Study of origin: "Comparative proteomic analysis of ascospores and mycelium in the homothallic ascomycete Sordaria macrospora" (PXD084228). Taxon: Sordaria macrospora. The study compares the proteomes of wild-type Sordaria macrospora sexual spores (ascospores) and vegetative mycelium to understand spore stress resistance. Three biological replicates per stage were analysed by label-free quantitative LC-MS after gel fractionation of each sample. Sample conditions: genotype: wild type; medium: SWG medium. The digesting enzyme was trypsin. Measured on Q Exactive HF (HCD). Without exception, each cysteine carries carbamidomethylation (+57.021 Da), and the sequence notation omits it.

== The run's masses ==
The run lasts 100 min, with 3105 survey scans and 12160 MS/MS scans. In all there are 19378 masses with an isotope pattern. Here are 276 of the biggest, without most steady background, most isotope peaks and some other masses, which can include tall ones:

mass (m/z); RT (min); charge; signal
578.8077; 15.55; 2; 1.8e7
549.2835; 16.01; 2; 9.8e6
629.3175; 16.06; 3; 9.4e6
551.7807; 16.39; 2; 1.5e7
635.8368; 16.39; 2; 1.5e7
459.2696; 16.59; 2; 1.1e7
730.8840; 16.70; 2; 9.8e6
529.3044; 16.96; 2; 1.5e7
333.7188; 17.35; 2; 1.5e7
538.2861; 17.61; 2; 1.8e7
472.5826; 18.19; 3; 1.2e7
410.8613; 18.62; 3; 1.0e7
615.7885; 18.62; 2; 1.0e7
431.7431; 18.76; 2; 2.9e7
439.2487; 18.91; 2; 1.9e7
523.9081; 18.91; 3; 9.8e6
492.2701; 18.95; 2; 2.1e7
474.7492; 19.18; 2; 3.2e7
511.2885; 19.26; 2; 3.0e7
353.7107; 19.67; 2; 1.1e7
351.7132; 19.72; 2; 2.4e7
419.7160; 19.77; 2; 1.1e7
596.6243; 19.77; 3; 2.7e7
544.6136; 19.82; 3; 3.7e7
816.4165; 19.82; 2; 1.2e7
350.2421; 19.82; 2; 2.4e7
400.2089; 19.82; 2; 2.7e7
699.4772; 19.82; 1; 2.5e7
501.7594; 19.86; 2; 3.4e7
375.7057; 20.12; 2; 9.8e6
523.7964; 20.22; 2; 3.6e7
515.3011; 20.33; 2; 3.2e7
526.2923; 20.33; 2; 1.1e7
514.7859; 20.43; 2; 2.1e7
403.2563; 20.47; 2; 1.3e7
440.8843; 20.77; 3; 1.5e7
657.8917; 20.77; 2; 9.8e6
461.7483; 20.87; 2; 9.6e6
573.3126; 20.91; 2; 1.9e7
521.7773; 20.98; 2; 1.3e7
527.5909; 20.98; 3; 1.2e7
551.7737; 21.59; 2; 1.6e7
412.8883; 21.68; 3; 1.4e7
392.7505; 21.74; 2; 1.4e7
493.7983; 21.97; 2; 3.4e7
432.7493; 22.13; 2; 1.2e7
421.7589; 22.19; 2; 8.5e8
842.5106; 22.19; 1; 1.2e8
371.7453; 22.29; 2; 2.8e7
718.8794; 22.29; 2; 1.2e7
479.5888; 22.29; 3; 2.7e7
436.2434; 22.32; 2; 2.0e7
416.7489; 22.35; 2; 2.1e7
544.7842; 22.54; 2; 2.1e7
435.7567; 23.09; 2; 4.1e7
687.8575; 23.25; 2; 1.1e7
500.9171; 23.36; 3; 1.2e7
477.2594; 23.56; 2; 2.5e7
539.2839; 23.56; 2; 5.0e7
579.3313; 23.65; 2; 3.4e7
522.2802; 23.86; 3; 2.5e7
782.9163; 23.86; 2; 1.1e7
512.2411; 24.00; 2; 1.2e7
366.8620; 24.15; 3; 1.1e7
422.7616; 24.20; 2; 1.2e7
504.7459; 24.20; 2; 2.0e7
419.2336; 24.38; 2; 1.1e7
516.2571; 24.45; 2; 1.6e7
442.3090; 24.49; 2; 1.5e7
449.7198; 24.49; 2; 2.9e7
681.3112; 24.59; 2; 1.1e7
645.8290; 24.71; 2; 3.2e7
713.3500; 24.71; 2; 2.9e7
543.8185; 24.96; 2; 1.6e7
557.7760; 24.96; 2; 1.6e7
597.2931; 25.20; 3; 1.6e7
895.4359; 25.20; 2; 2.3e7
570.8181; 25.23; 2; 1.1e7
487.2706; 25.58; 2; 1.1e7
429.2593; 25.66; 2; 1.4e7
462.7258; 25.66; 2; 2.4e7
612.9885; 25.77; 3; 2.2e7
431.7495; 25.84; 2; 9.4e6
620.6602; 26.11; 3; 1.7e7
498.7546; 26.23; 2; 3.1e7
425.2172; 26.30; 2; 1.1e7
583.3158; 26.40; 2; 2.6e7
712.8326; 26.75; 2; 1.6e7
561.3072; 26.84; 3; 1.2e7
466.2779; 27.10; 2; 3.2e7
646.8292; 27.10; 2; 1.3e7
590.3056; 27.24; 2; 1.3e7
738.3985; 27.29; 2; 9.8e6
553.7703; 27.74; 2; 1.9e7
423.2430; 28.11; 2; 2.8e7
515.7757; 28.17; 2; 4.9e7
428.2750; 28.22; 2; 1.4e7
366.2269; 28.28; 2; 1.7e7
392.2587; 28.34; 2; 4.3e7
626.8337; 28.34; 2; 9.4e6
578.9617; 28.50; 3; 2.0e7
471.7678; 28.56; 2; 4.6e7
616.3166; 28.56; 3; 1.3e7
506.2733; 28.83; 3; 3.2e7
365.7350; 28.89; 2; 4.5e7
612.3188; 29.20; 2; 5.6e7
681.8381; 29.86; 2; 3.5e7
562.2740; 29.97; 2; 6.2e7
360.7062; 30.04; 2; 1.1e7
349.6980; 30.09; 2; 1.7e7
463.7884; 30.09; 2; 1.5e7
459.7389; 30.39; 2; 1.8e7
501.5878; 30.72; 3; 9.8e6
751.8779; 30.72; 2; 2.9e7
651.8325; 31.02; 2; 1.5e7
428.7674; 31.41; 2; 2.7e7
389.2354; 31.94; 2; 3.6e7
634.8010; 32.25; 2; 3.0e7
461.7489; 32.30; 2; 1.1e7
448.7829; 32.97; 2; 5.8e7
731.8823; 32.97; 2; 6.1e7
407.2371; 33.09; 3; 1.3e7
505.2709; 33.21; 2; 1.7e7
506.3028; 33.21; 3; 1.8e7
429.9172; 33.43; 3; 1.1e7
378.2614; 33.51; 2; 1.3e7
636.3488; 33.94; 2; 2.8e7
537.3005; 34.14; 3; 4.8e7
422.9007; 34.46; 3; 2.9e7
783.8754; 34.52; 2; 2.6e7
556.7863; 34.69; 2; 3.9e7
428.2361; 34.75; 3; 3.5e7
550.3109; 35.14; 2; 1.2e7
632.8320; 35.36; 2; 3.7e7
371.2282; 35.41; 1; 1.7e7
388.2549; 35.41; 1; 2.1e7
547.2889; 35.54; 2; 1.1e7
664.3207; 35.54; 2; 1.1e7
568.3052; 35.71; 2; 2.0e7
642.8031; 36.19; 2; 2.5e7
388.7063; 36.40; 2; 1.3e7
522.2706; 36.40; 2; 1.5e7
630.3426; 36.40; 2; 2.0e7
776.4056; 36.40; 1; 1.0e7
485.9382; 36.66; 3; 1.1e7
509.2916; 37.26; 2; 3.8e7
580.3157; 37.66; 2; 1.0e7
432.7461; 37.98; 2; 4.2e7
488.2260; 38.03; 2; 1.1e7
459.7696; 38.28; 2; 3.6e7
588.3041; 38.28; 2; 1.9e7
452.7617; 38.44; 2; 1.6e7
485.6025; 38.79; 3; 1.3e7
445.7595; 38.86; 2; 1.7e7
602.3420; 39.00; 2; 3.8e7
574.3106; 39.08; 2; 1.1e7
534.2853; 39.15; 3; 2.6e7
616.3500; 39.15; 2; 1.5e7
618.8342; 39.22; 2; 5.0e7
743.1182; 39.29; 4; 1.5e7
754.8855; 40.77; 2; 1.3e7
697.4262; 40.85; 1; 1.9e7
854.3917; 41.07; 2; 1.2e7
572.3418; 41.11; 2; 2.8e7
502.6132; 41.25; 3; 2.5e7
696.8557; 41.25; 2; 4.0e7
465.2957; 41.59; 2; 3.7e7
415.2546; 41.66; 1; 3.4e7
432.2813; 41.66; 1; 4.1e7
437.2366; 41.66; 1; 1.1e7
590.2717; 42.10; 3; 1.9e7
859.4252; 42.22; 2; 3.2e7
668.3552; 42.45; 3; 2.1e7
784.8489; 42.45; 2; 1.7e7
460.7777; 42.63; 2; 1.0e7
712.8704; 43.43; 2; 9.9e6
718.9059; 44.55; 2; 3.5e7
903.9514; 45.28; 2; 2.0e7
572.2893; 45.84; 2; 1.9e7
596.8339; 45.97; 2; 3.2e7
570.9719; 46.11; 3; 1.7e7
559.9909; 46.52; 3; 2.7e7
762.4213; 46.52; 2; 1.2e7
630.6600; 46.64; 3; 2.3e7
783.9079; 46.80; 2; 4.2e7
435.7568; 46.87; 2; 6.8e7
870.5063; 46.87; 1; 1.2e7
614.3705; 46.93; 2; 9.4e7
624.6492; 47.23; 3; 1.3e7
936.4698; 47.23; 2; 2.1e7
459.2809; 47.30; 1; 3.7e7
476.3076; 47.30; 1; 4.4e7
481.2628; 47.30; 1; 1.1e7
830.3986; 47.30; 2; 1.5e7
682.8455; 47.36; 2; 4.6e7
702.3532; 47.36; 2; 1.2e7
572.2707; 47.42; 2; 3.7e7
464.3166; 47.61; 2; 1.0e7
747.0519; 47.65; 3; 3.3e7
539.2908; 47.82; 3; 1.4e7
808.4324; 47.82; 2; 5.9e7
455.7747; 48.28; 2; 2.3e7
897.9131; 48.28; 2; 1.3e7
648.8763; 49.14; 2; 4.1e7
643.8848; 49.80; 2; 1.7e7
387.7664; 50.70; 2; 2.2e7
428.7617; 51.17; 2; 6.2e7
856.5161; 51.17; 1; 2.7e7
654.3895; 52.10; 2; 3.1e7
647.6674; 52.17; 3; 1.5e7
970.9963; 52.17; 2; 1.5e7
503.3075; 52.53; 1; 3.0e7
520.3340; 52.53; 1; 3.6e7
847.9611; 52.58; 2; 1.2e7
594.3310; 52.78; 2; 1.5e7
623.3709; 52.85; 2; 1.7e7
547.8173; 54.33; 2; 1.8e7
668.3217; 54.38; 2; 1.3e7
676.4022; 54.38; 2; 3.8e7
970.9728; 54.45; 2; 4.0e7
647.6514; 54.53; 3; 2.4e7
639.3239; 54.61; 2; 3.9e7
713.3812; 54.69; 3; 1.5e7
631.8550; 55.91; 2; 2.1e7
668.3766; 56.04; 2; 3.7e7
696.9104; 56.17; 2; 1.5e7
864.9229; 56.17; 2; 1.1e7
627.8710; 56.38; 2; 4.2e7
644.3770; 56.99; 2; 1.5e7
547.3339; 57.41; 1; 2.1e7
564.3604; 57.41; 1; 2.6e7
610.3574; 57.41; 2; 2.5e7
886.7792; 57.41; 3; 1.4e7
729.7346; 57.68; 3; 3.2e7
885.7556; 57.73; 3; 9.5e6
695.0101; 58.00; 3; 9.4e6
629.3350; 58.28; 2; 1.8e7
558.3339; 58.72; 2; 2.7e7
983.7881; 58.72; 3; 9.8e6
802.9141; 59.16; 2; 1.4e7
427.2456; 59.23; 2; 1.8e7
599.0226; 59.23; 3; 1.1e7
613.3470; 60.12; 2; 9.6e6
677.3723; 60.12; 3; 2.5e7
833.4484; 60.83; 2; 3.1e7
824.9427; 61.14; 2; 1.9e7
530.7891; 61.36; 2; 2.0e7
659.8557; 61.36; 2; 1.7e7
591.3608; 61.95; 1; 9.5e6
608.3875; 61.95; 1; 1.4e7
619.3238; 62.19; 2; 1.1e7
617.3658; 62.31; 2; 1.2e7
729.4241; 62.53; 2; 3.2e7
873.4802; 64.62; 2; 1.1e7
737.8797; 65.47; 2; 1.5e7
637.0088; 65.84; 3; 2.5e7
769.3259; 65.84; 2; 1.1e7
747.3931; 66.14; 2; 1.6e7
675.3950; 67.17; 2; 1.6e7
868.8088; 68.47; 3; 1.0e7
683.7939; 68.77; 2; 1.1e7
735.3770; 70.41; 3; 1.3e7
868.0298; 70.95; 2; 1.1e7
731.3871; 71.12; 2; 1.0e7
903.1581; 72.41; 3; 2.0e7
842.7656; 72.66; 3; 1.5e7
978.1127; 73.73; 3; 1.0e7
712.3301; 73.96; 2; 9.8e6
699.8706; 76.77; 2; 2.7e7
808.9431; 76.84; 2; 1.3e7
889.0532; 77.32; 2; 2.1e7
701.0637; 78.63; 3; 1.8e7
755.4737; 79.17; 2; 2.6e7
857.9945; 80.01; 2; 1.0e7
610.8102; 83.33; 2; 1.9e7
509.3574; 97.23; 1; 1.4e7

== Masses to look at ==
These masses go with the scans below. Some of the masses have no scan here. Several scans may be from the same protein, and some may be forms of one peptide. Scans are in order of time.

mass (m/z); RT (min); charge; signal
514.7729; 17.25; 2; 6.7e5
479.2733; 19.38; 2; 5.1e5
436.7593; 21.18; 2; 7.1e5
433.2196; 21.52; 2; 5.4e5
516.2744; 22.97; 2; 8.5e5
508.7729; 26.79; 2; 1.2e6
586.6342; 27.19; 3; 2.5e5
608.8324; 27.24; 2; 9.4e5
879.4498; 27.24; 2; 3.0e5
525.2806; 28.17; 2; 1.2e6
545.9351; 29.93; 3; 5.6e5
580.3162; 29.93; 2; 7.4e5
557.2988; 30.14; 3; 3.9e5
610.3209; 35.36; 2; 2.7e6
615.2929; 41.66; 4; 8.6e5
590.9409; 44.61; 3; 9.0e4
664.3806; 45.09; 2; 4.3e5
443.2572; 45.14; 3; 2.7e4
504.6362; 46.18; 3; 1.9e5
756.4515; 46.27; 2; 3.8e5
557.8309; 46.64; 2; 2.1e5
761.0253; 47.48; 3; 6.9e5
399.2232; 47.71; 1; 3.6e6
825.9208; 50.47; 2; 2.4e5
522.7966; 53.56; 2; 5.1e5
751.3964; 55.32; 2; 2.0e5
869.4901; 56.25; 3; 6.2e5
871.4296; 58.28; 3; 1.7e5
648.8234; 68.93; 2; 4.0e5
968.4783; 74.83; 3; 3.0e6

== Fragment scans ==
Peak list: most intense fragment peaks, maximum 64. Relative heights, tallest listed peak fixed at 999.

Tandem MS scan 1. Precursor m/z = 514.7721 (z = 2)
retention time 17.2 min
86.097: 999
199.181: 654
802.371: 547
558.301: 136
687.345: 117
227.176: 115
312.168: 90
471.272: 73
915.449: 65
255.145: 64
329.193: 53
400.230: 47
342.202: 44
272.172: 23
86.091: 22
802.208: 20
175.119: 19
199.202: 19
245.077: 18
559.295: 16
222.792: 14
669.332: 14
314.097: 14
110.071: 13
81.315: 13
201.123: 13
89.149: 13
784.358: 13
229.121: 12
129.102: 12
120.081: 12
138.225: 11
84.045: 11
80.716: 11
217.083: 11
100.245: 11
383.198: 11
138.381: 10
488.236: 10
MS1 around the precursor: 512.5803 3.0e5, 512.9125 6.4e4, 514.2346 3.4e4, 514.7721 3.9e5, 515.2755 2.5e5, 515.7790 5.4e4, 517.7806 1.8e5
Candidate: LIDESAAGPR
Est. probability: 99%
From: O-methyltransferase (SMACR_05047, A0A8S8ZZ85)
Fragment matches:
86.097: 999 = imm(L/I)
199.181: 654 = a2
802.371: 547 = y8
558.301: 136 = y6
687.345: 117 = y7
227.176: 115 = b2
312.168: 90 = y3-NH3
471.272: 73 = y5
915.449: 65 = y9
255.145: 64 = y2-NH3
329.193: 53 = y3
400.230: 47 = y4
342.202: 44 = b3
272.172: 23 = y2
86.091: 22 = unassigned
802.208: 20 = unassigned
175.119: 19 = y1
199.202: 19 = unassigned
245.077: 18 = int DE
559.295: 16 = unassigned
222.792: 14 = unassigned
669.332: 14 = y7-H2O
314.097: 14 = unassigned
110.071: 13 = unassigned
81.315: 13 = unassigned
201.123: 13 = unassigned
89.149: 13 = unassigned
784.358: 13 = y8-H2O
229.121: 12 = unassigned
129.102: 12 = unassigned
120.081: 12 = unassigned
138.225: 11 = unassigned
84.045: 11 = imm(E-H2O)
80.716: 11 = unassigned
217.083: 11 = int ES
100.245: 11 = unassigned
383.198: 11 = y4-NH3
138.381: 10 = unassigned
488.236: 10 = unassigned

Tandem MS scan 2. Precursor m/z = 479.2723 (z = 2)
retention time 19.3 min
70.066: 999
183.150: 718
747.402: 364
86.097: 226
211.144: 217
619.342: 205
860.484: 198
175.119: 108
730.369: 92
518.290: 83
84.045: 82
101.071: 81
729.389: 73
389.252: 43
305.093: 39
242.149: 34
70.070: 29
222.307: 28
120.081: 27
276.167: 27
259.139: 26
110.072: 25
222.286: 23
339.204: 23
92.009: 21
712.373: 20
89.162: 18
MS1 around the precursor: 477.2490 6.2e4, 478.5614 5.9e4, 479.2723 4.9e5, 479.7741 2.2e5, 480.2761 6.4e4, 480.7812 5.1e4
Candidate: PLQTELTR
Est. probability: 99%
From: 2-nitropropane dioxygenase (SMACR_03439, A0A8S8ZP41)
Fragment matches:
70.066: 999 = imm(P)
183.150: 718 = a2
747.402: 364 = y6
86.097: 226 = imm(L/I)
211.144: 217 = b2
619.342: 205 = y5
860.484: 198 = y7
175.119: 108 = y1
730.369: 92 = y6-NH3
518.290: 83 = y4
84.045: 82 = imm(E-H2O)
101.071: 81 = imm(Q)
729.389: 73 = y6-H2O
389.252: 43 = y3
305.093: 39 = unassigned
242.149: 34 = int LQ
70.070: 29 = unassigned
222.307: 28 = unassigned
120.081: 27 = unassigned
276.167: 27 = y2
259.139: 26 = y2-NH3
110.072: 25 = unassigned
222.286: 23 = unassigned
339.204: 23 = b3
92.009: 21 = unassigned
712.373: 20 = unassigned
89.162: 18 = unassigned

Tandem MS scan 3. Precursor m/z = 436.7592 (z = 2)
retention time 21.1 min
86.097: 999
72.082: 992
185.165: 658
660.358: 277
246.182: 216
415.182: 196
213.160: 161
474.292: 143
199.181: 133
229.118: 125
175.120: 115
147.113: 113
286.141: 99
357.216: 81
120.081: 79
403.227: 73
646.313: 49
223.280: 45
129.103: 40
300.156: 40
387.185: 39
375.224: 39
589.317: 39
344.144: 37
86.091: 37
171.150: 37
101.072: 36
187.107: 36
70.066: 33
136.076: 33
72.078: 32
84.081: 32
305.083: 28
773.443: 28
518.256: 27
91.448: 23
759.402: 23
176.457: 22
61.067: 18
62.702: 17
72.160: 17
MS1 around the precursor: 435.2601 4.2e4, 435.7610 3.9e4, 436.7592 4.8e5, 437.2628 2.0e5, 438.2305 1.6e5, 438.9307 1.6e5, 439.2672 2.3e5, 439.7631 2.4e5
Candidate: VLADVEVK
Est. probability: 99%
From: Amidohydrolase-related domain-containing protein (SMACR_09539, A0A8S9A0V4)
Fragment matches:
86.097: 999 = imm(L/I)
72.082: 992 = imm(V)
185.165: 658 = a2
660.358: 277 = y6
246.182: 216 = y2
415.182: 196 = int ADVE
213.160: 161 = b2
474.292: 143 = y4
199.181: 133 = unassigned
229.118: 125 = int VE
175.120: 115 = unassigned
147.113: 113 = y1
286.141: 99 = int ADV
357.216: 81 = y3-H2O
120.081: 79 = unassigned
403.227: 73 = unassigned
646.313: 49 = unassigned
223.280: 45 = unassigned
129.103: 40 = y1-H2O
300.156: 40 = int LAD
387.185: 39 = unassigned
375.224: 39 = y3
589.317: 39 = y5
344.144: 37 = int DVE
86.091: 37 = unassigned
171.150: 37 = unassigned
101.072: 36 = unassigned
187.107: 36 = unassigned
70.066: 33 = unassigned
136.076: 33 = unassigned
72.078: 32 = unassigned
84.081: 32 = imm(K-NH3)
305.083: 28 = unassigned
773.443: 28 = y7
518.256: 27 = unassigned
91.448: 23 = unassigned
759.402: 23 = unassigned
176.457: 22 = unassigned
61.067: 18 = unassigned
62.702: 17 = unassigned
72.160: 17 = unassigned

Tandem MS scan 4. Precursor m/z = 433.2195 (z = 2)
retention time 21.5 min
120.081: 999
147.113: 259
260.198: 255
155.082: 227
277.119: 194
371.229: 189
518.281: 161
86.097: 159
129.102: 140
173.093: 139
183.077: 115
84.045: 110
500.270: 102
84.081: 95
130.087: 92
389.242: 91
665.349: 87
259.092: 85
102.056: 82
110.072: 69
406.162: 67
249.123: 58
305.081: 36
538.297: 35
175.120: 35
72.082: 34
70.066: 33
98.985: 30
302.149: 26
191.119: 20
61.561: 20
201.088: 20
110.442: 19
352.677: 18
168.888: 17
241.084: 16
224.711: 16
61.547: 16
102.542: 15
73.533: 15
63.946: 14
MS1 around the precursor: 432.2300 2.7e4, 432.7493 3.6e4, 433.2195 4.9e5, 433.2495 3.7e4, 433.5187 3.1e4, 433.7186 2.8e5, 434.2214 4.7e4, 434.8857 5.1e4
Candidate: EAFEELK
Est. probability: 99%
From: guanylate kinase (SMACR_01050, A0A8S8ZW15)
Fragment matches:
120.081: 999 = imm(F)
147.113: 259 = y1
260.198: 255 = y2
155.082: 227 = unassigned
277.119: 194 = int FE
371.229: 189 = y3-H2O
518.281: 161 = y4
86.097: 159 = imm(L/I)
129.102: 140 = y1-H2O
173.093: 139 = a2
183.077: 115 = b2-H2O
84.045: 110 = imm(E-H2O)
500.270: 102 = y4-H2O
84.081: 95 = imm(K-NH3)
130.087: 92 = y1-NH3
389.242: 91 = y3
665.349: 87 = y5
259.092: 85 = int EE
102.056: 82 = a1
110.072: 69 = unassigned
406.162: 67 = int FEE
249.123: 58 = int FE-CO
305.081: 36 = unassigned
538.297: 35 = unassigned
175.120: 35 = unassigned
72.082: 34 = unassigned
70.066: 33 = unassigned
98.985: 30 = unassigned
302.149: 26 = unassigned
191.119: 20 = unassigned
61.561: 20 = unassigned
201.088: 20 = b2
110.442: 19 = unassigned
352.677: 18 = unassigned
168.888: 17 = unassigned
241.084: 16 = int EE-H2O
224.711: 16 = unassigned
61.547: 16 = unassigned
102.542: 15 = unassigned
73.533: 15 = unassigned
63.946: 14 = unassigned

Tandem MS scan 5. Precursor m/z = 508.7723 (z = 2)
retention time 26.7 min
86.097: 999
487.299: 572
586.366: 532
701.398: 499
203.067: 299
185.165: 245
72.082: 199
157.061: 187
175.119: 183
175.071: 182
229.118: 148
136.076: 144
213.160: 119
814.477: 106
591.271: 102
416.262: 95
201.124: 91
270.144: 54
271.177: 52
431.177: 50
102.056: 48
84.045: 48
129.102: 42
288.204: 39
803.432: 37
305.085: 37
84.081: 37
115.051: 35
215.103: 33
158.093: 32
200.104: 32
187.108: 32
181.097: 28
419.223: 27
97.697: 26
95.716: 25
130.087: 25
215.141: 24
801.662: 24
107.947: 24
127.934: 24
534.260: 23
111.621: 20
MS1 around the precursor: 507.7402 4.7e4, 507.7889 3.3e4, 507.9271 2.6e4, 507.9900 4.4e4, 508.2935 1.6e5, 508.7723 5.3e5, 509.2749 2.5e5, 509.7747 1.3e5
Candidate: SDLDVAQIR
Est. probability: 99%
From: Probable 26S proteasome regulatory subunit p27 (SMACR_04845, A0A8S8ZVB1)
Fragment matches:
86.097: 999 = imm(L/I)
487.299: 572 = y4
586.366: 532 = y5
701.398: 499 = y6
203.067: 299 = b2
185.165: 245 = unassigned
72.082: 199 = imm(V)
157.061: 187 = unassigned
175.119: 183 = y1
175.071: 182 = a2
229.118: 148 = int DL
136.076: 144 = unassigned
213.160: 119 = unassigned
814.477: 106 = y7
591.271: 102 = unassigned
416.262: 95 = y3
201.124: 91 = int DL-CO
270.144: 54 = unassigned
271.177: 52 = y2-NH3
431.177: 50 = b4
102.056: 48 = unassigned
84.045: 48 = imm(Q-NH3)
129.102: 42 = unassigned
288.204: 39 = y2
803.432: 37 = unassigned
305.085: 37 = unassigned
84.081: 37 = unassigned
115.051: 35 = unassigned
215.103: 33 = int DV
158.093: 32 = y1-NH3
200.104: 32 = int AQ
187.108: 32 = int DV-CO
181.097: 28 = unassigned
419.223: 27 = unassigned
97.697: 26 = unassigned
95.716: 25 = unassigned
130.087: 25 = unassigned
215.141: 24 = unassigned
801.662: 24 = unassigned
107.947: 24 = unassigned
127.934: 24 = unassigned
534.260: 23 = unassigned
111.621: 20 = unassigned

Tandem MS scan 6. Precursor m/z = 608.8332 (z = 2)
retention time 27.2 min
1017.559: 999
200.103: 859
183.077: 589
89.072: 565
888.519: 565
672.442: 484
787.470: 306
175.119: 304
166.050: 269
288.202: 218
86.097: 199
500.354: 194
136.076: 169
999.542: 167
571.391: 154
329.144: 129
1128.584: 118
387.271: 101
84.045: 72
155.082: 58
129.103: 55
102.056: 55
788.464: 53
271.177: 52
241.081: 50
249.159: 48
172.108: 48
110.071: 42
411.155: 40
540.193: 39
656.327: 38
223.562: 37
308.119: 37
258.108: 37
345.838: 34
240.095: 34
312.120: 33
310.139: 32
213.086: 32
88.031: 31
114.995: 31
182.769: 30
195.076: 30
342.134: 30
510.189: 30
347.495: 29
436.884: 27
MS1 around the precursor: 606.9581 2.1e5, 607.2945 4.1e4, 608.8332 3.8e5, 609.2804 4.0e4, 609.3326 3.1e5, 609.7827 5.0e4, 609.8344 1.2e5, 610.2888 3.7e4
Candidate: AQETDTALVLR
Est. probability: 99%
From: 2-nitropropane dioxygenase (SMACR_03439, A0A8S8ZP41)
Fragment matches:
1017.559: 999 = y9
200.103: 859 = b2
183.077: 589 = b2-NH3
89.072: 565 = unassigned
888.519: 565 = y8
672.442: 484 = y6
787.470: 306 = y7
175.119: 304 = y1
166.050: 269 = unassigned
288.202: 218 = y2
86.097: 199 = imm(L/I)
500.354: 194 = y4
136.076: 169 = unassigned
999.542: 167 = y9-H2O
571.391: 154 = y5
329.144: 129 = b3
1128.584: 118 = y10-NH3
387.271: 101 = y3
84.045: 72 = imm(E-H2O)
155.082: 58 = unassigned
129.103: 55 = unassigned
102.056: 55 = imm(E)
788.464: 53 = unassigned
271.177: 52 = y2-NH3
241.081: 50 = unassigned
249.159: 48 = unassigned
172.108: 48 = a2
110.071: 42 = unassigned
411.155: 40 = unassigned
540.193: 39 = unassigned
656.327: 38 = unassigned
223.562: 37 = unassigned
308.119: 37 = unassigned
258.108: 37 = int QE
345.838: 34 = unassigned
240.095: 34 = unassigned
312.120: 33 = b3-NH3
310.139: 32 = unassigned
213.086: 32 = unassigned
88.031: 31 = unassigned
114.995: 31 = unassigned
182.769: 30 = unassigned
195.076: 30 = unassigned
342.134: 30 = unassigned
510.189: 30 = unassigned
347.495: 29 = unassigned
436.884: 27 = unassigned

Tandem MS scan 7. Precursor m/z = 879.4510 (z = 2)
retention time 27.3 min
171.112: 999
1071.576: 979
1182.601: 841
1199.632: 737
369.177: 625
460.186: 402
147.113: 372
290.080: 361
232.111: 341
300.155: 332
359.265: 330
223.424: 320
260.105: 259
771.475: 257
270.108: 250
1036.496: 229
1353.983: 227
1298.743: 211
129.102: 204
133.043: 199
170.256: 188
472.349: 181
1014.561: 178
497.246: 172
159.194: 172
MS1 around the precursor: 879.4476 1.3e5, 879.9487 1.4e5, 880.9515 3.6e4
Candidate: VAECVQGNEGQNILVK
Est. probability: 99%
From: Probable 26S proteasome regulatory subunit p27 (SMACR_04845, A0A8S8ZVB1)
Fragment matches:
171.112: 999 = b2
1071.576: 979 = y10
1182.601: 841 = y11-NH3
1199.632: 737 = y11
369.177: 625 = unassigned
460.186: 402 = b4
147.113: 372 = y1
290.080: 361 = int EC
232.111: 341 = int CV-CO
300.155: 332 = b3
359.265: 330 = y3
223.424: 320 = unassigned
260.105: 259 = int CV
771.475: 257 = y7
270.108: 250 = unassigned
1036.496: 229 = unassigned
1353.983: 227 = unassigned
1298.743: 211 = unassigned
129.102: 204 = y1-H2O
133.043: 199 = imm(C(cam))
170.256: 188 = unassigned
472.349: 181 = y4
1014.561: 178 = y9
497.246: 172 = unassigned
159.194: 172 = unassigned

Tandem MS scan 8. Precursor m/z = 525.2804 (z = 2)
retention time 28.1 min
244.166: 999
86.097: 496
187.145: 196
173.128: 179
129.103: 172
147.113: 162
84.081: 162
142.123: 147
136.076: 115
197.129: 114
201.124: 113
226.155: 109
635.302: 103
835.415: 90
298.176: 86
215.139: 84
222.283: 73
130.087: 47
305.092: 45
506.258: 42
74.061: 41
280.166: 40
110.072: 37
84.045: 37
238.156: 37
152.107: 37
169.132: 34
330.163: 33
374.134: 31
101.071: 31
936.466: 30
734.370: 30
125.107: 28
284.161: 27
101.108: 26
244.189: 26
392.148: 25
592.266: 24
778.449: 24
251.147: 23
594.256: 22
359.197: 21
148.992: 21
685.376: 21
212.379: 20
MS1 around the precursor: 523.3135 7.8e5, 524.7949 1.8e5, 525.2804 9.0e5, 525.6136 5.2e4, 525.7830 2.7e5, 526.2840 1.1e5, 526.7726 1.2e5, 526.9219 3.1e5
Candidate: LTTVEFDPK
Est. probability: 99%
From: O-methyltransferase (SMACR_05047, A0A8S8ZZ85)
Fragment matches:
244.166: 999 = y2
86.097: 496 = imm(L/I)
187.145: 196 = a2
173.128: 179 = int TV-CO
129.103: 172 = y1-H2O
147.113: 162 = y1
84.081: 162 = imm(K-NH3)
142.123: 147 = unassigned
136.076: 115 = unassigned
197.129: 114 = b2-H2O
201.124: 113 = int TV
226.155: 109 = y2-H2O
635.302: 103 = y5
835.415: 90 = y7
298.176: 86 = b3-H2O
215.139: 84 = b2
222.283: 73 = unassigned
130.087: 47 = y1-NH3
305.092: 45 = unassigned
506.258: 42 = y4
74.061: 41 = imm(T)
280.166: 40 = unassigned
110.072: 37 = unassigned
84.045: 37 = imm(E-H2O)
238.156: 37 = unassigned
152.107: 37 = unassigned
169.132: 34 = unassigned
330.163: 33 = int TVE
374.134: 31 = unassigned
101.071: 31 = unassigned
936.466: 30 = y8
734.370: 30 = y6
125.107: 28 = unassigned
284.161: 27 = unassigned
101.108: 26 = imm(K)
244.189: 26 = unassigned
392.148: 25 = unassigned
592.266: 24 = unassigned
778.449: 24 = unassigned
251.147: 23 = unassigned
594.256: 22 = unassigned
359.197: 21 = y3
148.992: 21 = unassigned
685.376: 21 = unassigned
212.379: 20 = unassigned

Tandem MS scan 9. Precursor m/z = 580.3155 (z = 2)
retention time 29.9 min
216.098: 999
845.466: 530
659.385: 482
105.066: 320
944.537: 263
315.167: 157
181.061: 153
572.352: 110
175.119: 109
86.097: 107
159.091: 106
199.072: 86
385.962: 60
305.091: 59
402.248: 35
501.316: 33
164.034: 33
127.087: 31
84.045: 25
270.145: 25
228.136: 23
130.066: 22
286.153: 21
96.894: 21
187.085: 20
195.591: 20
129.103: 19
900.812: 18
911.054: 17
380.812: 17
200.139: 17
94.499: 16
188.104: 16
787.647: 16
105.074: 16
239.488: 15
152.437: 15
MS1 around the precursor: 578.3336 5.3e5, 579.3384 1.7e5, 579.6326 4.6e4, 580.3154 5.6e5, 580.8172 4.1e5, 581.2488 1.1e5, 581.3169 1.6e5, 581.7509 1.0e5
Candidate: SQVWSAVQVR
Est. probability: 99%
From: N-acetyltransferase domain-containing protein (SMACR_08486, A0A8S9A124)
Fragment matches:
216.098: 999 = b2
845.466: 530 = y7
659.385: 482 = y6
105.066: 320 = unassigned
944.537: 263 = y8
315.167: 157 = b3
181.061: 153 = unassigned
572.352: 110 = y5
175.119: 109 = y1
86.097: 107 = unassigned
159.091: 106 = imm(W)
199.072: 86 = b2-NH3
385.962: 60 = unassigned
305.091: 59 = unassigned
402.248: 35 = y3
501.316: 33 = y4
164.034: 33 = unassigned
127.087: 31 = unassigned
84.045: 25 = imm(Q-NH3)
270.145: 25 = unassigned
228.136: 23 = int QV
130.066: 22 = unassigned
286.153: 21 = int VW
96.894: 21 = unassigned
187.085: 20 = unassigned
195.591: 20 = unassigned
129.103: 19 = unassigned
900.812: 18 = unassigned
911.054: 17 = unassigned
380.812: 17 = unassigned
200.139: 17 = int QV-CO
94.499: 16 = unassigned
188.104: 16 = a2
787.647: 16 = unassigned
105.074: 16 = unassigned
239.488: 15 = unassigned
152.437: 15 = unassigned

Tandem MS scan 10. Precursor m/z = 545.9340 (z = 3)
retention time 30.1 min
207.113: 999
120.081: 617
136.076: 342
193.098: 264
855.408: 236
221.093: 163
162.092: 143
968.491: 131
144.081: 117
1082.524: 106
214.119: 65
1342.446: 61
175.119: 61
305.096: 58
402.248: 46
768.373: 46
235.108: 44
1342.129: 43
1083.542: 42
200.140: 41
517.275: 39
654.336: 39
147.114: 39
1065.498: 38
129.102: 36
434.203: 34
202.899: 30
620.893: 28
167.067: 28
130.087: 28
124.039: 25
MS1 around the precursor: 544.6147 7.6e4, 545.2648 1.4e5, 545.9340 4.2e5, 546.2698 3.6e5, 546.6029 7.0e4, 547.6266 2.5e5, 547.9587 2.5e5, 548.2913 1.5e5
Candidate: SFGYVNLSNHDNLR
Est. probability: 99%
From: Probable 26S proteasome regulatory subunit p27 (SMACR_04845, A0A8S8ZVB1)
Fragment matches:
207.113: 999 = a2
120.081: 617 = imm(F)
136.076: 342 = imm(Y)
193.098: 264 = int GY-CO
855.408: 236 = y7
221.093: 163 = int GY
162.092: 143 = unassigned
968.491: 131 = y8
144.081: 117 = unassigned
1082.524: 106 = y9
214.119: 65 = int VN
1342.446: 61 = unassigned
175.119: 61 = y1
305.096: 58 = unassigned
402.248: 46 = y3
768.373: 46 = y6
235.108: 44 = b2
1342.129: 43 = unassigned
1083.542: 42 = unassigned
200.140: 41 = unassigned
517.275: 39 = y4
654.336: 39 = y5
147.114: 39 = unassigned
1065.498: 38 = y9-NH3
129.102: 36 = unassigned
434.203: 34 = int GYVN
202.899: 30 = unassigned
620.893: 28 = unassigned
167.067: 28 = unassigned
130.087: 28 = unassigned
124.039: 25 = unassigned

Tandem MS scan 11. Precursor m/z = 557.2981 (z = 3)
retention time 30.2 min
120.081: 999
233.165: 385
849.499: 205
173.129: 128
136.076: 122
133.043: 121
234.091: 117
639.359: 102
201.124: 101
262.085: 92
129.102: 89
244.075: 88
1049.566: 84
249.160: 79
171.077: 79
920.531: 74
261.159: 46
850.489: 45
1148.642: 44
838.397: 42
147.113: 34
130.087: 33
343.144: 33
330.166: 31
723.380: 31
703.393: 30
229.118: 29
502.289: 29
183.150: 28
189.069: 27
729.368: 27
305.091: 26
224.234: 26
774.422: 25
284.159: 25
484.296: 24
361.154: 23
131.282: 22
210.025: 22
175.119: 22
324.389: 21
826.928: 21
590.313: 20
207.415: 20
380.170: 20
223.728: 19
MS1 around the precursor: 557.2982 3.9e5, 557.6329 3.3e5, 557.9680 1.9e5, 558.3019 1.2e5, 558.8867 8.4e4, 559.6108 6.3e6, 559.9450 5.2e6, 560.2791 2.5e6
Candidate: FLCTVEAPIHQNIK
Est. probability: 99%
From: 2-nitropropane dioxygenase (SMACR_03439, A0A8S8ZP41)
Fragment matches:
120.081: 999 = imm(F)
233.165: 385 = a2
849.499: 205 = y7
173.129: 128 = int TV-CO
136.076: 122 = unassigned
133.043: 121 = imm(C(cam))
234.091: 117 = int CT-CO
639.359: 102 = y5
201.124: 101 = int TV
262.085: 92 = int CT
129.102: 89 = y1-H2O
244.075: 88 = int CT-H2O
1049.566: 84 = y9
249.160: 79 = unassigned
171.077: 79 = unassigned
920.531: 74 = y8
261.159: 46 = b2
850.489: 45 = unassigned
1148.642: 44 = y10
838.397: 42 = unassigned
147.113: 34 = y1
130.087: 33 = y1-NH3
343.144: 33 = int CTV-H2O
330.166: 31 = int TVE
723.380: 31 = unassigned
703.393: 30 = int PIHQNI
229.118: 29 = int VE
502.289: 29 = unassigned
183.150: 28 = unassigned
189.069: 27 = unassigned
729.368: 27 = unassigned
305.091: 26 = unassigned
224.234: 26 = unassigned
774.422: 25 = unassigned
284.159: 25 = unassigned
484.296: 24 = unassigned
361.154: 23 = int CTV
131.282: 22 = unassigned
210.025: 22 = unassigned
175.119: 22 = unassigned
324.389: 21 = unassigned
826.928: 21 = unassigned
590.313: 20 = unassigned
207.415: 20 = unassigned
380.170: 20 = int HQN
223.728: 19 = unassigned

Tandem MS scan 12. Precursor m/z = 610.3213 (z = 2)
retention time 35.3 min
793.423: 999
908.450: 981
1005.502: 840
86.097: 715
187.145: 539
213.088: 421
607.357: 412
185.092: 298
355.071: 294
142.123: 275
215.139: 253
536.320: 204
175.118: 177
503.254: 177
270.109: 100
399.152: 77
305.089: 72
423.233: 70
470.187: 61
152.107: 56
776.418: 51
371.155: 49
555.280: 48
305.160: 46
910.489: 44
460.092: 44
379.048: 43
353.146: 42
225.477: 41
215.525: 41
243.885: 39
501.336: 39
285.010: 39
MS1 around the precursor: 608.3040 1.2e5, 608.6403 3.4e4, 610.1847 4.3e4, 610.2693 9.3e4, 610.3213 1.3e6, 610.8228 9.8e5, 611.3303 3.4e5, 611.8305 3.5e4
Candidate: ITPDGEALTFR
Est. probability: 99%
From: Riboflavin synthase (SMACR_05191, A0A8S8ZVS3)
Fragment matches:
793.423: 999 = y7
908.450: 981 = y8
1005.502: 840 = y9
86.097: 715 = imm(L/I)
187.145: 539 = a2
213.088: 421 = int PD
607.357: 412 = y5
185.092: 298 = int PD-CO
355.071: 294 = unassigned
142.123: 275 = unassigned
215.139: 253 = b2
536.320: 204 = y4
175.118: 177 = y1
503.254: 177 = y9++
270.109: 100 = int PDG
399.152: 77 = int PDGE
305.089: 72 = unassigned
423.233: 70 = y3
470.187: 61 = int PDGEA
152.107: 56 = unassigned
776.418: 51 = unassigned
371.155: 49 = int TPDG
555.280: 48 = unassigned
305.160: 46 = y2-NH3
910.489: 44 = unassigned
460.092: 44 = unassigned
379.048: 43 = unassigned
353.146: 42 = unassigned
225.477: 41 = unassigned
215.525: 41 = unassigned
243.885: 39 = unassigned
501.336: 39 = unassigned
285.010: 39 = unassigned

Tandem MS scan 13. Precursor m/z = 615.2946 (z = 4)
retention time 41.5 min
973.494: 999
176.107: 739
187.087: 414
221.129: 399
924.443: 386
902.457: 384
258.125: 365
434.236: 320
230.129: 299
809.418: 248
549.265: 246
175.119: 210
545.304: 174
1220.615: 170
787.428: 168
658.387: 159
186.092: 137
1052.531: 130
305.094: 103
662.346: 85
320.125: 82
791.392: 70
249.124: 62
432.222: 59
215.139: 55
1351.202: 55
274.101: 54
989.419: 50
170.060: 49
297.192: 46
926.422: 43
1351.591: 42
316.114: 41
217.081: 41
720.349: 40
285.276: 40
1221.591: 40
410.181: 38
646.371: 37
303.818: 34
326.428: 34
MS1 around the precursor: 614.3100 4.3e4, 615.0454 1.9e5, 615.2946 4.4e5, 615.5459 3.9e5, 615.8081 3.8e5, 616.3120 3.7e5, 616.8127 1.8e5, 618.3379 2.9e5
Candidate: no confident match

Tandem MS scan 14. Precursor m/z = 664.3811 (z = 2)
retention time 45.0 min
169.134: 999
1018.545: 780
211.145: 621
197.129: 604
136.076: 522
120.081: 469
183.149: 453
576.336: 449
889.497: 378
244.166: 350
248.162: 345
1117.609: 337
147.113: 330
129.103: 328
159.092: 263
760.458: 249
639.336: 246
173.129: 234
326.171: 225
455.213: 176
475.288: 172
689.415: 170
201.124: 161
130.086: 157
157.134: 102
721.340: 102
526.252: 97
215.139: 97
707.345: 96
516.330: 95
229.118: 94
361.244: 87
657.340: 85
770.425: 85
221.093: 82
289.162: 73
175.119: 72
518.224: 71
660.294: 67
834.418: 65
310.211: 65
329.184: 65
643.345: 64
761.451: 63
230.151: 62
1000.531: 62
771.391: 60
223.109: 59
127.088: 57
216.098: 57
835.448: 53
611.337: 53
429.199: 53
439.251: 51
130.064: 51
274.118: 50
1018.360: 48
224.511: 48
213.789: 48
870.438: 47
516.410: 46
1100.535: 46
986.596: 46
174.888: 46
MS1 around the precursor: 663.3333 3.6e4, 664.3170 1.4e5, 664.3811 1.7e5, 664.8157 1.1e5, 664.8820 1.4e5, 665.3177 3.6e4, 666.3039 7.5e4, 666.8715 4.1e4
Candidate: LPVEEAITNITK
Est. probability: 99%
From: TIM-barrel domain-containing protein (SMACR_01552, A0A8S9A5B7)
Fragment matches:
169.134: 999 = int PV-CO
1018.545: 780 = y9
211.145: 621 = b2
197.129: 604 = int PV
136.076: 522 = unassigned
120.081: 469 = unassigned
183.149: 453 = a2
576.336: 449 = y5
889.497: 378 = y8
244.166: 350 = unassigned
248.162: 345 = y2
1117.609: 337 = y10
147.113: 330 = y1
129.103: 328 = y1-H2O
159.092: 263 = unassigned
760.458: 249 = y7
639.336: 246 = b6
173.129: 234 = unassigned
326.171: 225 = int PVE
455.213: 176 = int PVEE
475.288: 172 = y4
689.415: 170 = y6
201.124: 161 = int VE-CO
130.086: 157 = y1-NH3
157.134: 102 = unassigned
721.340: 102 = unassigned
526.252: 97 = int PVEEA
215.139: 97 = int IT
707.345: 96 = unassigned
516.330: 95 = unassigned
229.118: 94 = int VE
361.244: 87 = y3
657.340: 85 = unassigned
770.425: 85 = unassigned
221.093: 82 = unassigned
289.162: 73 = unassigned
175.119: 72 = unassigned
518.224: 71 = unassigned
660.294: 67 = unassigned
834.418: 65 = unassigned
310.211: 65 = b3
329.184: 65 = int ITN
643.345: 64 = unassigned
761.451: 63 = unassigned
230.151: 62 = y2-H2O
1000.531: 62 = y9-H2O
771.391: 60 = unassigned
223.109: 59 = unassigned
127.088: 57 = unassigned
216.098: 57 = int TN
835.448: 53 = b8-H2O
611.337: 53 = a6
429.199: 53 = int VEEA
439.251: 51 = b4
130.064: 51 = unassigned
274.118: 50 = unassigned
1018.360: 48 = unassigned
224.511: 48 = unassigned
213.789: 48 = unassigned
870.438: 47 = unassigned
516.410: 46 = unassigned
1100.535: 46 = unassigned
986.596: 46 = unassigned
174.888: 46 = unassigned

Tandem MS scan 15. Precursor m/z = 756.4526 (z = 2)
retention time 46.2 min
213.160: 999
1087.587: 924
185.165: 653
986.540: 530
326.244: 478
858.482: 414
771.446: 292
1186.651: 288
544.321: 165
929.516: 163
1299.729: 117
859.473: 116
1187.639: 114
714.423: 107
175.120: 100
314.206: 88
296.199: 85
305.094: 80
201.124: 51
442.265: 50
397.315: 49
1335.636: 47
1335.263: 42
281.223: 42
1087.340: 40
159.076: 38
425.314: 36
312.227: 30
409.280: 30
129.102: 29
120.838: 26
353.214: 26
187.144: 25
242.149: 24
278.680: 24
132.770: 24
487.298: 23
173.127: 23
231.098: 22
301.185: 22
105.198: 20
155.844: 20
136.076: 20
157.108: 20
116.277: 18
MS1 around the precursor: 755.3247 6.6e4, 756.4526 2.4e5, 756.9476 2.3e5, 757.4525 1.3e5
Candidate: LVLVTGASGGIGAAVAR
Est. probability: 99%
From: Uncharacterized protein (SMACR_08180, A0A8S8ZIR6)
Fragment matches:
213.160: 999 = b2
1087.587: 924 = y13
185.165: 653 = a2
986.540: 530 = y12
326.244: 478 = b3
858.482: 414 = y10
771.446: 292 = y9
1186.651: 288 = y14
544.321: 165 = y6
929.516: 163 = y11
1299.729: 117 = y15
859.473: 116 = unassigned
1187.639: 114 = unassigned
714.423: 107 = y8
175.120: 100 = y1
314.206: 88 = int LVT
296.199: 85 = int LVT-H2O
305.094: 80 = unassigned
201.124: 51 = int VT
442.265: 50 = unassigned
397.315: 49 = a4
1335.636: 47 = unassigned
1335.263: 42 = unassigned
281.223: 42 = unassigned
1087.340: 40 = unassigned
159.076: 38 = int TG
425.314: 36 = b4
312.227: 30 = int VLV
409.280: 30 = unassigned
129.102: 29 = unassigned
120.838: 26 = unassigned
353.214: 26 = unassigned
187.144: 25 = unassigned
242.149: 24 = int IGA
278.680: 24 = unassigned
132.770: 24 = unassigned
487.298: 23 = y5
173.127: 23 = int VT-CO
231.098: 22 = unassigned
301.185: 22 = unassigned
105.198: 20 = unassigned
155.844: 20 = unassigned
136.076: 20 = unassigned
157.108: 20 = y1-H2O
116.277: 18 = unassigned

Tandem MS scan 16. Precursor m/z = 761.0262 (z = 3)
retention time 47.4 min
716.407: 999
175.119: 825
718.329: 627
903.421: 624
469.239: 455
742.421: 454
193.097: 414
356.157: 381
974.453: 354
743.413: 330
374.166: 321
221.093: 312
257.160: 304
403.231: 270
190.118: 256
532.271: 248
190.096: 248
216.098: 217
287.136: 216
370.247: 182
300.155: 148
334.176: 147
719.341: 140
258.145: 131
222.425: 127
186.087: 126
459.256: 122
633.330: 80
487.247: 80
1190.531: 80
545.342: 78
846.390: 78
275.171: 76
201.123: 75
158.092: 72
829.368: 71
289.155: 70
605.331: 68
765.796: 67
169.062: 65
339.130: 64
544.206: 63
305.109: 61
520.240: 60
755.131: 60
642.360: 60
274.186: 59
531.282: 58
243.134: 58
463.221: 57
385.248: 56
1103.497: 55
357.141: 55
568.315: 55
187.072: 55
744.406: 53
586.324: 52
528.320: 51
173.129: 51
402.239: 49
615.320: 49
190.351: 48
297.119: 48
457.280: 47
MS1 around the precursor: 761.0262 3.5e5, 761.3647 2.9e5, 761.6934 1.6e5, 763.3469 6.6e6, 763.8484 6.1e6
Candidate: GYLEGLLGGSGSSEAGQGEEGAQK
Est. probability: 99%
From: Riboflavin synthase (SMACR_05191, A0A8S8ZVS3)
Fragment matches:
716.407: 999 = unassigned
175.119: 825 = unassigned
718.329: 627 = y7
903.421: 624 = y9
469.239: 455 = unassigned
742.421: 454 = unassigned
193.097: 414 = a2
356.157: 381 = unassigned
974.453: 354 = y10
743.413: 330 = unassigned
374.166: 321 = unassigned
221.093: 312 = b2
257.160: 304 = y2-H2O
403.231: 270 = y4
190.118: 256 = unassigned
532.271: 248 = y5
190.096: 248 = unassigned
216.098: 217 = unassigned
287.136: 216 = unassigned
370.247: 182 = unassigned
300.155: 148 = int LEG
334.176: 147 = b3
719.341: 140 = unassigned
258.145: 131 = y2-NH3
222.425: 127 = unassigned
186.087: 126 = unassigned
459.256: 122 = unassigned
633.330: 80 = b6
487.247: 80 = unassigned
1190.531: 80 = y12
545.342: 78 = unassigned
846.390: 78 = y8
275.171: 76 = y2
201.123: 75 = unassigned
158.092: 72 = unassigned
829.368: 71 = y8-NH3
289.155: 70 = unassigned
605.331: 68 = a6
765.796: 67 = unassigned
169.062: 65 = unassigned
339.130: 64 = unassigned
544.206: 63 = unassigned
305.109: 61 = unassigned
520.240: 60 = b5
755.131: 60 = unassigned
642.360: 60 = unassigned
274.186: 59 = unassigned
531.282: 58 = unassigned
243.134: 58 = unassigned
463.221: 57 = b4
385.248: 56 = unassigned
1103.497: 55 = y11
357.141: 55 = unassigned
568.315: 55 = unassigned
187.072: 55 = unassigned
744.406: 53 = unassigned
586.324: 52 = unassigned
528.320: 51 = unassigned
173.129: 51 = unassigned
402.239: 49 = unassigned
615.320: 49 = b6-H2O
190.351: 48 = unassigned
297.119: 48 = unassigned
457.280: 47 = unassigned

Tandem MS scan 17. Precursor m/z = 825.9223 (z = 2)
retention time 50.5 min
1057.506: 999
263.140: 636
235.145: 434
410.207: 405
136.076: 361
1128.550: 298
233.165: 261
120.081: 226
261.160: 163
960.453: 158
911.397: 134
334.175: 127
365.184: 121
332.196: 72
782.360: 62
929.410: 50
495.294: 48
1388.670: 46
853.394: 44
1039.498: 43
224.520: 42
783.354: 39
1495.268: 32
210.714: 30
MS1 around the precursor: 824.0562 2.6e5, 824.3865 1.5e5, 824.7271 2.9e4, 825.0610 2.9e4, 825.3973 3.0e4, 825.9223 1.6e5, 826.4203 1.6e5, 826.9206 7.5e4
Candidate: YVFIAPPSEEELEK
Est. probability: 90%
From: guanylate kinase (SMACR_01050, A0A8S8ZW15)
Fragment matches:
1057.506: 999 = y9
263.140: 636 = b2
235.145: 434 = a2
410.207: 405 = b3
136.076: 361 = imm(Y)
1128.550: 298 = y10
233.165: 261 = int FI-CO
120.081: 226 = imm(F)
261.160: 163 = int FI
960.453: 158 = y8
911.397: 134 = unassigned
334.175: 127 = unassigned
365.184: 121 = unassigned
332.196: 72 = int FIA
782.360: 62 = unassigned
929.410: 50 = unassigned
495.294: 48 = unassigned
1388.670: 46 = unassigned
853.394: 44 = unassigned
1039.498: 43 = y9-H2O
224.520: 42 = unassigned
783.354: 39 = unassigned
1495.268: 32 = unassigned
210.714: 30 = unassigned

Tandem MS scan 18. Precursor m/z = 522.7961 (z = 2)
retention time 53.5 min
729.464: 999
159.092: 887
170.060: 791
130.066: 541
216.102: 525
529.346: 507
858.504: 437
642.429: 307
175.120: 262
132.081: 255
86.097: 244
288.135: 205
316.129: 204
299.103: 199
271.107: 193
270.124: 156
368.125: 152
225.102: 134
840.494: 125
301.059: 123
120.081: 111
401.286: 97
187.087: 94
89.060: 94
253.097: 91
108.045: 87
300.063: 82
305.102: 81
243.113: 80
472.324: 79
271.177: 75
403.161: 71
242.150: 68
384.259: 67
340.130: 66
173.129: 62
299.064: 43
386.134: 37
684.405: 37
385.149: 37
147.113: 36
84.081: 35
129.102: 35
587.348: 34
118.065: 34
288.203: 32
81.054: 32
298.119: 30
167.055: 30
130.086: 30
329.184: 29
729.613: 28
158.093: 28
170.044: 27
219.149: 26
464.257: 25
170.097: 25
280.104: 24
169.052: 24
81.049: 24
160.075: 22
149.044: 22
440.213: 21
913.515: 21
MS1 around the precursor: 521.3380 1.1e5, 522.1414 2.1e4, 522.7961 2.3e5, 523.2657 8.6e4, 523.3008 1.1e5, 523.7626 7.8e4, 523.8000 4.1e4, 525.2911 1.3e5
Candidate: WESLGALLR
Est. probability: 99%
From: Amidohydrolase-related domain-containing protein (SMACR_09539, A0A8S9A0V4)
Fragment matches:
729.464: 999 = y7
159.092: 887 = imm(W)
170.060: 791 = unassigned
130.066: 541 = unassigned
216.102: 525 = unassigned
529.346: 507 = y5
858.504: 437 = y8
642.429: 307 = y6
175.120: 262 = y1
132.081: 255 = unassigned
86.097: 244 = imm(L/I)
288.135: 205 = a2
316.129: 204 = b2
299.103: 199 = unassigned
271.107: 193 = unassigned
270.124: 156 = unassigned
368.125: 152 = unassigned
225.102: 134 = unassigned
840.494: 125 = y8-H2O
301.059: 123 = unassigned
120.081: 111 = unassigned
401.286: 97 = y3
187.087: 94 = unassigned
89.060: 94 = unassigned
253.097: 91 = unassigned
108.045: 87 = unassigned
300.063: 82 = unassigned
305.102: 81 = unassigned
243.113: 80 = unassigned
472.324: 79 = y4
271.177: 75 = y2-NH3
403.161: 71 = b3
242.150: 68 = int LGA
384.259: 67 = y3-NH3
340.130: 66 = unassigned
173.129: 62 = unassigned
299.064: 43 = unassigned
386.134: 37 = unassigned
684.405: 37 = unassigned
385.149: 37 = b3-H2O
147.113: 36 = unassigned
84.081: 35 = unassigned
129.102: 35 = unassigned
587.348: 34 = unassigned
118.065: 34 = unassigned
288.203: 32 = y2
81.054: 32 = unassigned
298.119: 30 = b2-H2O
167.055: 30 = unassigned
130.086: 30 = unassigned
329.184: 29 = int SLGA
729.613: 28 = unassigned
158.093: 28 = y1-NH3
170.044: 27 = unassigned
219.149: 26 = unassigned
464.257: 25 = unassigned
170.097: 25 = unassigned
280.104: 24 = unassigned
169.052: 24 = unassigned
81.049: 24 = unassigned
160.075: 22 = unassigned
149.044: 22 = unassigned
440.213: 21 = unassigned
913.515: 21 = unassigned

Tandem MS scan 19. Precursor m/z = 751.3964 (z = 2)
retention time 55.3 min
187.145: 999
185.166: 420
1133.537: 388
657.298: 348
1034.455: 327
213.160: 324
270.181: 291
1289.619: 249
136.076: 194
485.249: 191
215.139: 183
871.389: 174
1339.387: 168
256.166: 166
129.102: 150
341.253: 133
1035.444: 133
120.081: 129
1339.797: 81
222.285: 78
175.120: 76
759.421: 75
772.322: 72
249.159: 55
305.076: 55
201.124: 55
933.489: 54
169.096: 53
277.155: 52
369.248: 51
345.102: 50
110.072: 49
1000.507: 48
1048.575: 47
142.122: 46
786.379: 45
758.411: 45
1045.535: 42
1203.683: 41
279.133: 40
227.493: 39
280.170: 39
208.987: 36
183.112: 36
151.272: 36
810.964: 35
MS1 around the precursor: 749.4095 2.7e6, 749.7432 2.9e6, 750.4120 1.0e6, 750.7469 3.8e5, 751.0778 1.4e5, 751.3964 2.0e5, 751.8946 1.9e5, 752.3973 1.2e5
Candidate: IVGVVYVDGDFYR
Est. probability: 90%
From: N-acetyltransferase domain-containing protein (SMACR_08486, A0A8S9A124)
Fragment matches:
187.145: 999 = unassigned
185.166: 420 = a2
1133.537: 388 = y9
657.298: 348 = y5
1034.455: 327 = y8
213.160: 324 = b2
270.181: 291 = b3
1289.619: 249 = y11
136.076: 194 = imm(Y)
485.249: 191 = y3
215.139: 183 = unassigned
871.389: 174 = y7
1339.387: 168 = unassigned
256.166: 166 = int VGV
129.102: 150 = unassigned
341.253: 133 = a4
1035.444: 133 = unassigned
120.081: 129 = imm(F)
1339.797: 81 = unassigned
222.285: 78 = unassigned
175.120: 76 = y1
759.421: 75 = unassigned
772.322: 72 = y6
249.159: 55 = unassigned
305.076: 55 = unassigned
201.124: 55 = unassigned
933.489: 54 = unassigned
169.096: 53 = unassigned
277.155: 52 = unassigned
369.248: 51 = b4
345.102: 50 = unassigned
110.072: 49 = unassigned
1000.507: 48 = unassigned
1048.575: 47 = unassigned
142.122: 46 = unassigned
786.379: 45 = unassigned
758.411: 45 = unassigned
1045.535: 42 = unassigned
1203.683: 41 = unassigned
279.133: 40 = unassigned
227.493: 39 = unassigned
280.170: 39 = unassigned
208.987: 36 = unassigned
183.112: 36 = unassigned
151.272: 36 = unassigned
810.964: 35 = unassigned

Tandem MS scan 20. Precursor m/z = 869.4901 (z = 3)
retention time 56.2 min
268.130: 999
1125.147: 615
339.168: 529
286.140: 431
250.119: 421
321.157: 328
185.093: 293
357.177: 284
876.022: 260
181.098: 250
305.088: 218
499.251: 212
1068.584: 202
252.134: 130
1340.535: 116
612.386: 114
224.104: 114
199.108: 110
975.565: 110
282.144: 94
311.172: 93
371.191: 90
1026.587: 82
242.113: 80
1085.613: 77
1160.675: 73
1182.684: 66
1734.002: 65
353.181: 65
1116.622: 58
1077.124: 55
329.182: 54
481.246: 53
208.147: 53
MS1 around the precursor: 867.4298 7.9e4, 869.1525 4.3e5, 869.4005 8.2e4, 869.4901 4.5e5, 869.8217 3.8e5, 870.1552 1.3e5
Candidate: SPTAPTTAQPTIQILPGYRPGILGR with an M+1 precursor
Est. probability: 90%
From: N-acetyltransferase domain-containing protein (SMACR_08486, A0A8S9A124)
Fragment matches:
268.130: 999 = b3-H2O
1125.147: 615 = y21++
339.168: 529 = b4-H2O
286.140: 431 = b3
250.119: 421 = unassigned
321.157: 328 = unassigned
185.093: 293 = b2
357.177: 284 = b4
876.022: 260 = y16++
181.098: 250 = int PT-H2O
305.088: 218 = unassigned
499.251: 212 = int PTTAQ
1068.584: 202 = y10-NH3
252.134: 130 = unassigned
1340.535: 116 = unassigned
612.386: 114 = y6
224.104: 114 = unassigned
199.108: 110 = int PT
975.565: 110 = y18++
282.144: 94 = unassigned
311.172: 93 = unassigned
371.191: 90 = int TAPT
1026.587: 82 = unassigned
242.113: 80 = unassigned
1085.613: 77 = y10
1160.675: 73 = y22++
1182.684: 66 = unassigned
1734.002: 65 = y16-NH3
353.181: 65 = unassigned
1116.622: 58 = y21-NH3++
1077.124: 55 = unassigned
329.182: 54 = a4
481.246: 53 = unassigned
208.147: 53 = unassigned

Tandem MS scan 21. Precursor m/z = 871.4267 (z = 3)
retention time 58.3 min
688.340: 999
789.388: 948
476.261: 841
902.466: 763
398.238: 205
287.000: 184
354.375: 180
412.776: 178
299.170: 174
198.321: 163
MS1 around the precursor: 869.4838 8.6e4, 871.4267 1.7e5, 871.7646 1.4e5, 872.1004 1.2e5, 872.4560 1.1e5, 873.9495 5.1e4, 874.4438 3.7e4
Candidate: ALGGVLDSHGVDM(+15.99)NTNLLTPDGFPR
Est. probability: 90%
From: Probable 26S proteasome regulatory subunit p27 (SMACR_04845, A0A8S8ZVB1)
Fragment matches:
688.340: 999 = y6
789.388: 948 = y7
476.261: 841 = y4
902.466: 763 = y8
398.238: 205 = b5
287.000: 184 = unassigned
354.375: 180 = unassigned
412.776: 178 = unassigned
299.170: 174 = b4
198.321: 163 = unassigned

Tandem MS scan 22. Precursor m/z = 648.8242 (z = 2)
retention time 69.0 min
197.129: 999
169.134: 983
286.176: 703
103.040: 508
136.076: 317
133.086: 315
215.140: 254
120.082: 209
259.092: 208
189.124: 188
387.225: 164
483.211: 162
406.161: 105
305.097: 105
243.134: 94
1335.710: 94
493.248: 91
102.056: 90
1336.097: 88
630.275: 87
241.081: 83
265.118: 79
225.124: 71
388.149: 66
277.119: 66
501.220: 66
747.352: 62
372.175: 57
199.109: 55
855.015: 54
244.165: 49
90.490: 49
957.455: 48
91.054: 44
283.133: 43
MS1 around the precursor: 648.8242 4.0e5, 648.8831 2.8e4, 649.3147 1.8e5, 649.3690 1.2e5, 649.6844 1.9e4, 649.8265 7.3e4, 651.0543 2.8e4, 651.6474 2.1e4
Candidate: ELEEFVYTPVA
Est. probability: 99%
From: guanylate kinase (SMACR_01050, A0A8S8ZW15)
Fragment matches:
197.129: 999 = unassigned
169.134: 983 = unassigned
286.176: 703 = y3
103.040: 508 = unassigned
136.076: 317 = imm(Y)
133.086: 315 = unassigned
215.140: 254 = a2
120.082: 209 = imm(F)
259.092: 208 = unassigned
189.124: 188 = y2
387.225: 164 = y4
483.211: 162 = b4-H2O
406.161: 105 = int EEF
305.097: 105 = unassigned
243.134: 94 = b2
1335.710: 94 = unassigned
493.248: 91 = unassigned
102.056: 90 = a1
1336.097: 88 = unassigned
630.275: 87 = b5-H2O
241.081: 83 = unassigned
265.118: 79 = unassigned
225.124: 71 = b2-H2O
388.149: 66 = int EEF-H2O
277.119: 66 = unassigned
501.220: 66 = b4
747.352: 62 = b6
372.175: 57 = b3
199.109: 55 = unassigned
855.015: 54 = unassigned
244.165: 49 = unassigned
90.490: 49 = unassigned
957.455: 48 = unassigned
91.054: 44 = unassigned
283.133: 43 = unassigned

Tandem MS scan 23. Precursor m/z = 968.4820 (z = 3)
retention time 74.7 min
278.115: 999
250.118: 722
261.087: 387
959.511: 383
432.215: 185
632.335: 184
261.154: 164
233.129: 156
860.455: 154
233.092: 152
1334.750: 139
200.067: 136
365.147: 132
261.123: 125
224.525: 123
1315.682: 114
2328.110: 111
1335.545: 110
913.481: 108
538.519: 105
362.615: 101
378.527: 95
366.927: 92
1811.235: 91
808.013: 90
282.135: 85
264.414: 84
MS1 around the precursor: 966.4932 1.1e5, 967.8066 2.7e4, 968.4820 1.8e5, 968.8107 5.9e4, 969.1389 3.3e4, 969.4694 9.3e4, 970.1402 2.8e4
Candidate: unidentified

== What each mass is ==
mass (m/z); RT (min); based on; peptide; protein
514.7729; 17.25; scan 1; LIDESAAGPR; O-methyltransferase (A0A8S8ZZ85)
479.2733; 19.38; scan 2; PLQTELTR; 2-nitropropane dioxygenase (A0A8S8ZP41)
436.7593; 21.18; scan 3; VLADVEVK; Amidohydrolase-related domain-containing protein (A0A8S9A0V4)
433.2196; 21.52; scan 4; EAFEELK; guanylate kinase (A0A8S8ZW15)
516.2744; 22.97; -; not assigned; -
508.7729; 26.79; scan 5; SDLDVAQIR; Probable 26S proteasome regulatory subunit p27 (A0A8S8ZVB1)
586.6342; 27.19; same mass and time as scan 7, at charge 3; VAECVQGNEGQNILVK; Probable 26S proteasome regulatory subunit p27 (A0A8S8ZVB1)
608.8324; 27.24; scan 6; AQETDTALVLR; 2-nitropropane dioxygenase (A0A8S8ZP41)
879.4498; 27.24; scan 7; VAECVQGNEGQNILVK; Probable 26S proteasome regulatory subunit p27 (A0A8S8ZVB1)
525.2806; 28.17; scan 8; LTTVEFDPK; O-methyltransferase (A0A8S8ZZ85)
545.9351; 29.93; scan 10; SFGYVNLSNHDNLR; Probable 26S proteasome regulatory subunit p27 (A0A8S8ZVB1)
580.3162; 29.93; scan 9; SQVWSAVQVR; N-acetyltransferase domain-containing protein (A0A8S9A124)
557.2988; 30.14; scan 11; FLCTVEAPIHQNIK; 2-nitropropane dioxygenase (A0A8S8ZP41)
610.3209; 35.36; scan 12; ITPDGEALTFR; Riboflavin synthase (A0A8S8ZVS3)
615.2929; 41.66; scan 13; not assigned; -
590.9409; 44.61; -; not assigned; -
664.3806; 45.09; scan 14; LPVEEAITNITK; TIM-barrel domain-containing protein (A0A8S9A5B7)
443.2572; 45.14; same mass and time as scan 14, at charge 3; LPVEEAITNITK; TIM-barrel domain-containing protein (A0A8S9A5B7)
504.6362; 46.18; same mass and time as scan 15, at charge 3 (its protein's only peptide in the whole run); LVLVTGASGGIGAAVAR; Uncharacterized protein (A0A8S8ZIR6) (rests on one peptide)
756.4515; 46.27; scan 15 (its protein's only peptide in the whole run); LVLVTGASGGIGAAVAR; Uncharacterized protein (A0A8S8ZIR6) (rests on one peptide)
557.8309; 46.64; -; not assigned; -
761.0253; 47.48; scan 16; GYLEGLLGGSGSSEAGQGEEGAQK; Riboflavin synthase (A0A8S8ZVS3)
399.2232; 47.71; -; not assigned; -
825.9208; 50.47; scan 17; YVFIAPPSEEELEK; guanylate kinase (A0A8S8ZW15)
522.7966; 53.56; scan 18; WESLGALLR; Amidohydrolase-related domain-containing protein (A0A8S9A0V4)
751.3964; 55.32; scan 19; IVGVVYVDGDFYR; N-acetyltransferase domain-containing protein (A0A8S9A124)
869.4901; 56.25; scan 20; SPTAPTTAQPTIQILPGYRPGILGR with an M+1 precursor; N-acetyltransferase domain-containing protein (A0A8S9A124)
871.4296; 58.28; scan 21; ALGGVLDSHGVDM(+15.99)NTNLLTPDGFPR; Probable 26S proteasome regulatory subunit p27 (A0A8S8ZVB1)
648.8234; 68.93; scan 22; ELEEFVYTPVA; guanylate kinase (A0A8S8ZW15)
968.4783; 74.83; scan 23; not assigned; -

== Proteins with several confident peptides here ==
- Scans 1 and 8: 2 peptides of O-methyltransferase (SMACR_05047, A0A8S8ZZ85). These scans cover residues 103-111 and 195-204 of its 246 residues.
- Scans 2, 6 and 11: 3 peptides of 2-nitropropane dioxygenase (SMACR_03439, A0A8S8ZP41). These scans cover residues 2-9, 203-216 and 222-232 of its 330 residues.
- Scans 3 and 18: 2 peptides of Amidohydrolase-related domain-containing protein (SMACR_09539, A0A8S9A0V4). These scans cover residues 349-357 and 570-577 of its 955 residues.
- Scans 4, 17 and 22: 3 peptides of guanylate kinase (SMACR_01050, A0A8S8ZW15). These scans cover residues 83-89, 143-156 and 203-213 of its 213 residues.
- Scans 5, 7, 10 and 21: 4 peptides of Probable 26S proteasome regulatory subunit p27 (SMACR_04845, A0A8S8ZVB1). These scans cover residues 44-77, 163-176 and 178-193 of its 229 residues.
- Scans 9, 19 and 20: 3 peptides of N-acetyltransferase domain-containing protein (SMACR_08486, A0A8S9A124). These scans cover residues 2-26, 99-108 and 118-130 of its 248 residues.
- Scans 12 and 16: 2 peptides of Riboflavin synthase (SMACR_05191, A0A8S8ZVS3). These scans cover residues 121-131 and 208-231 of its 250 residues.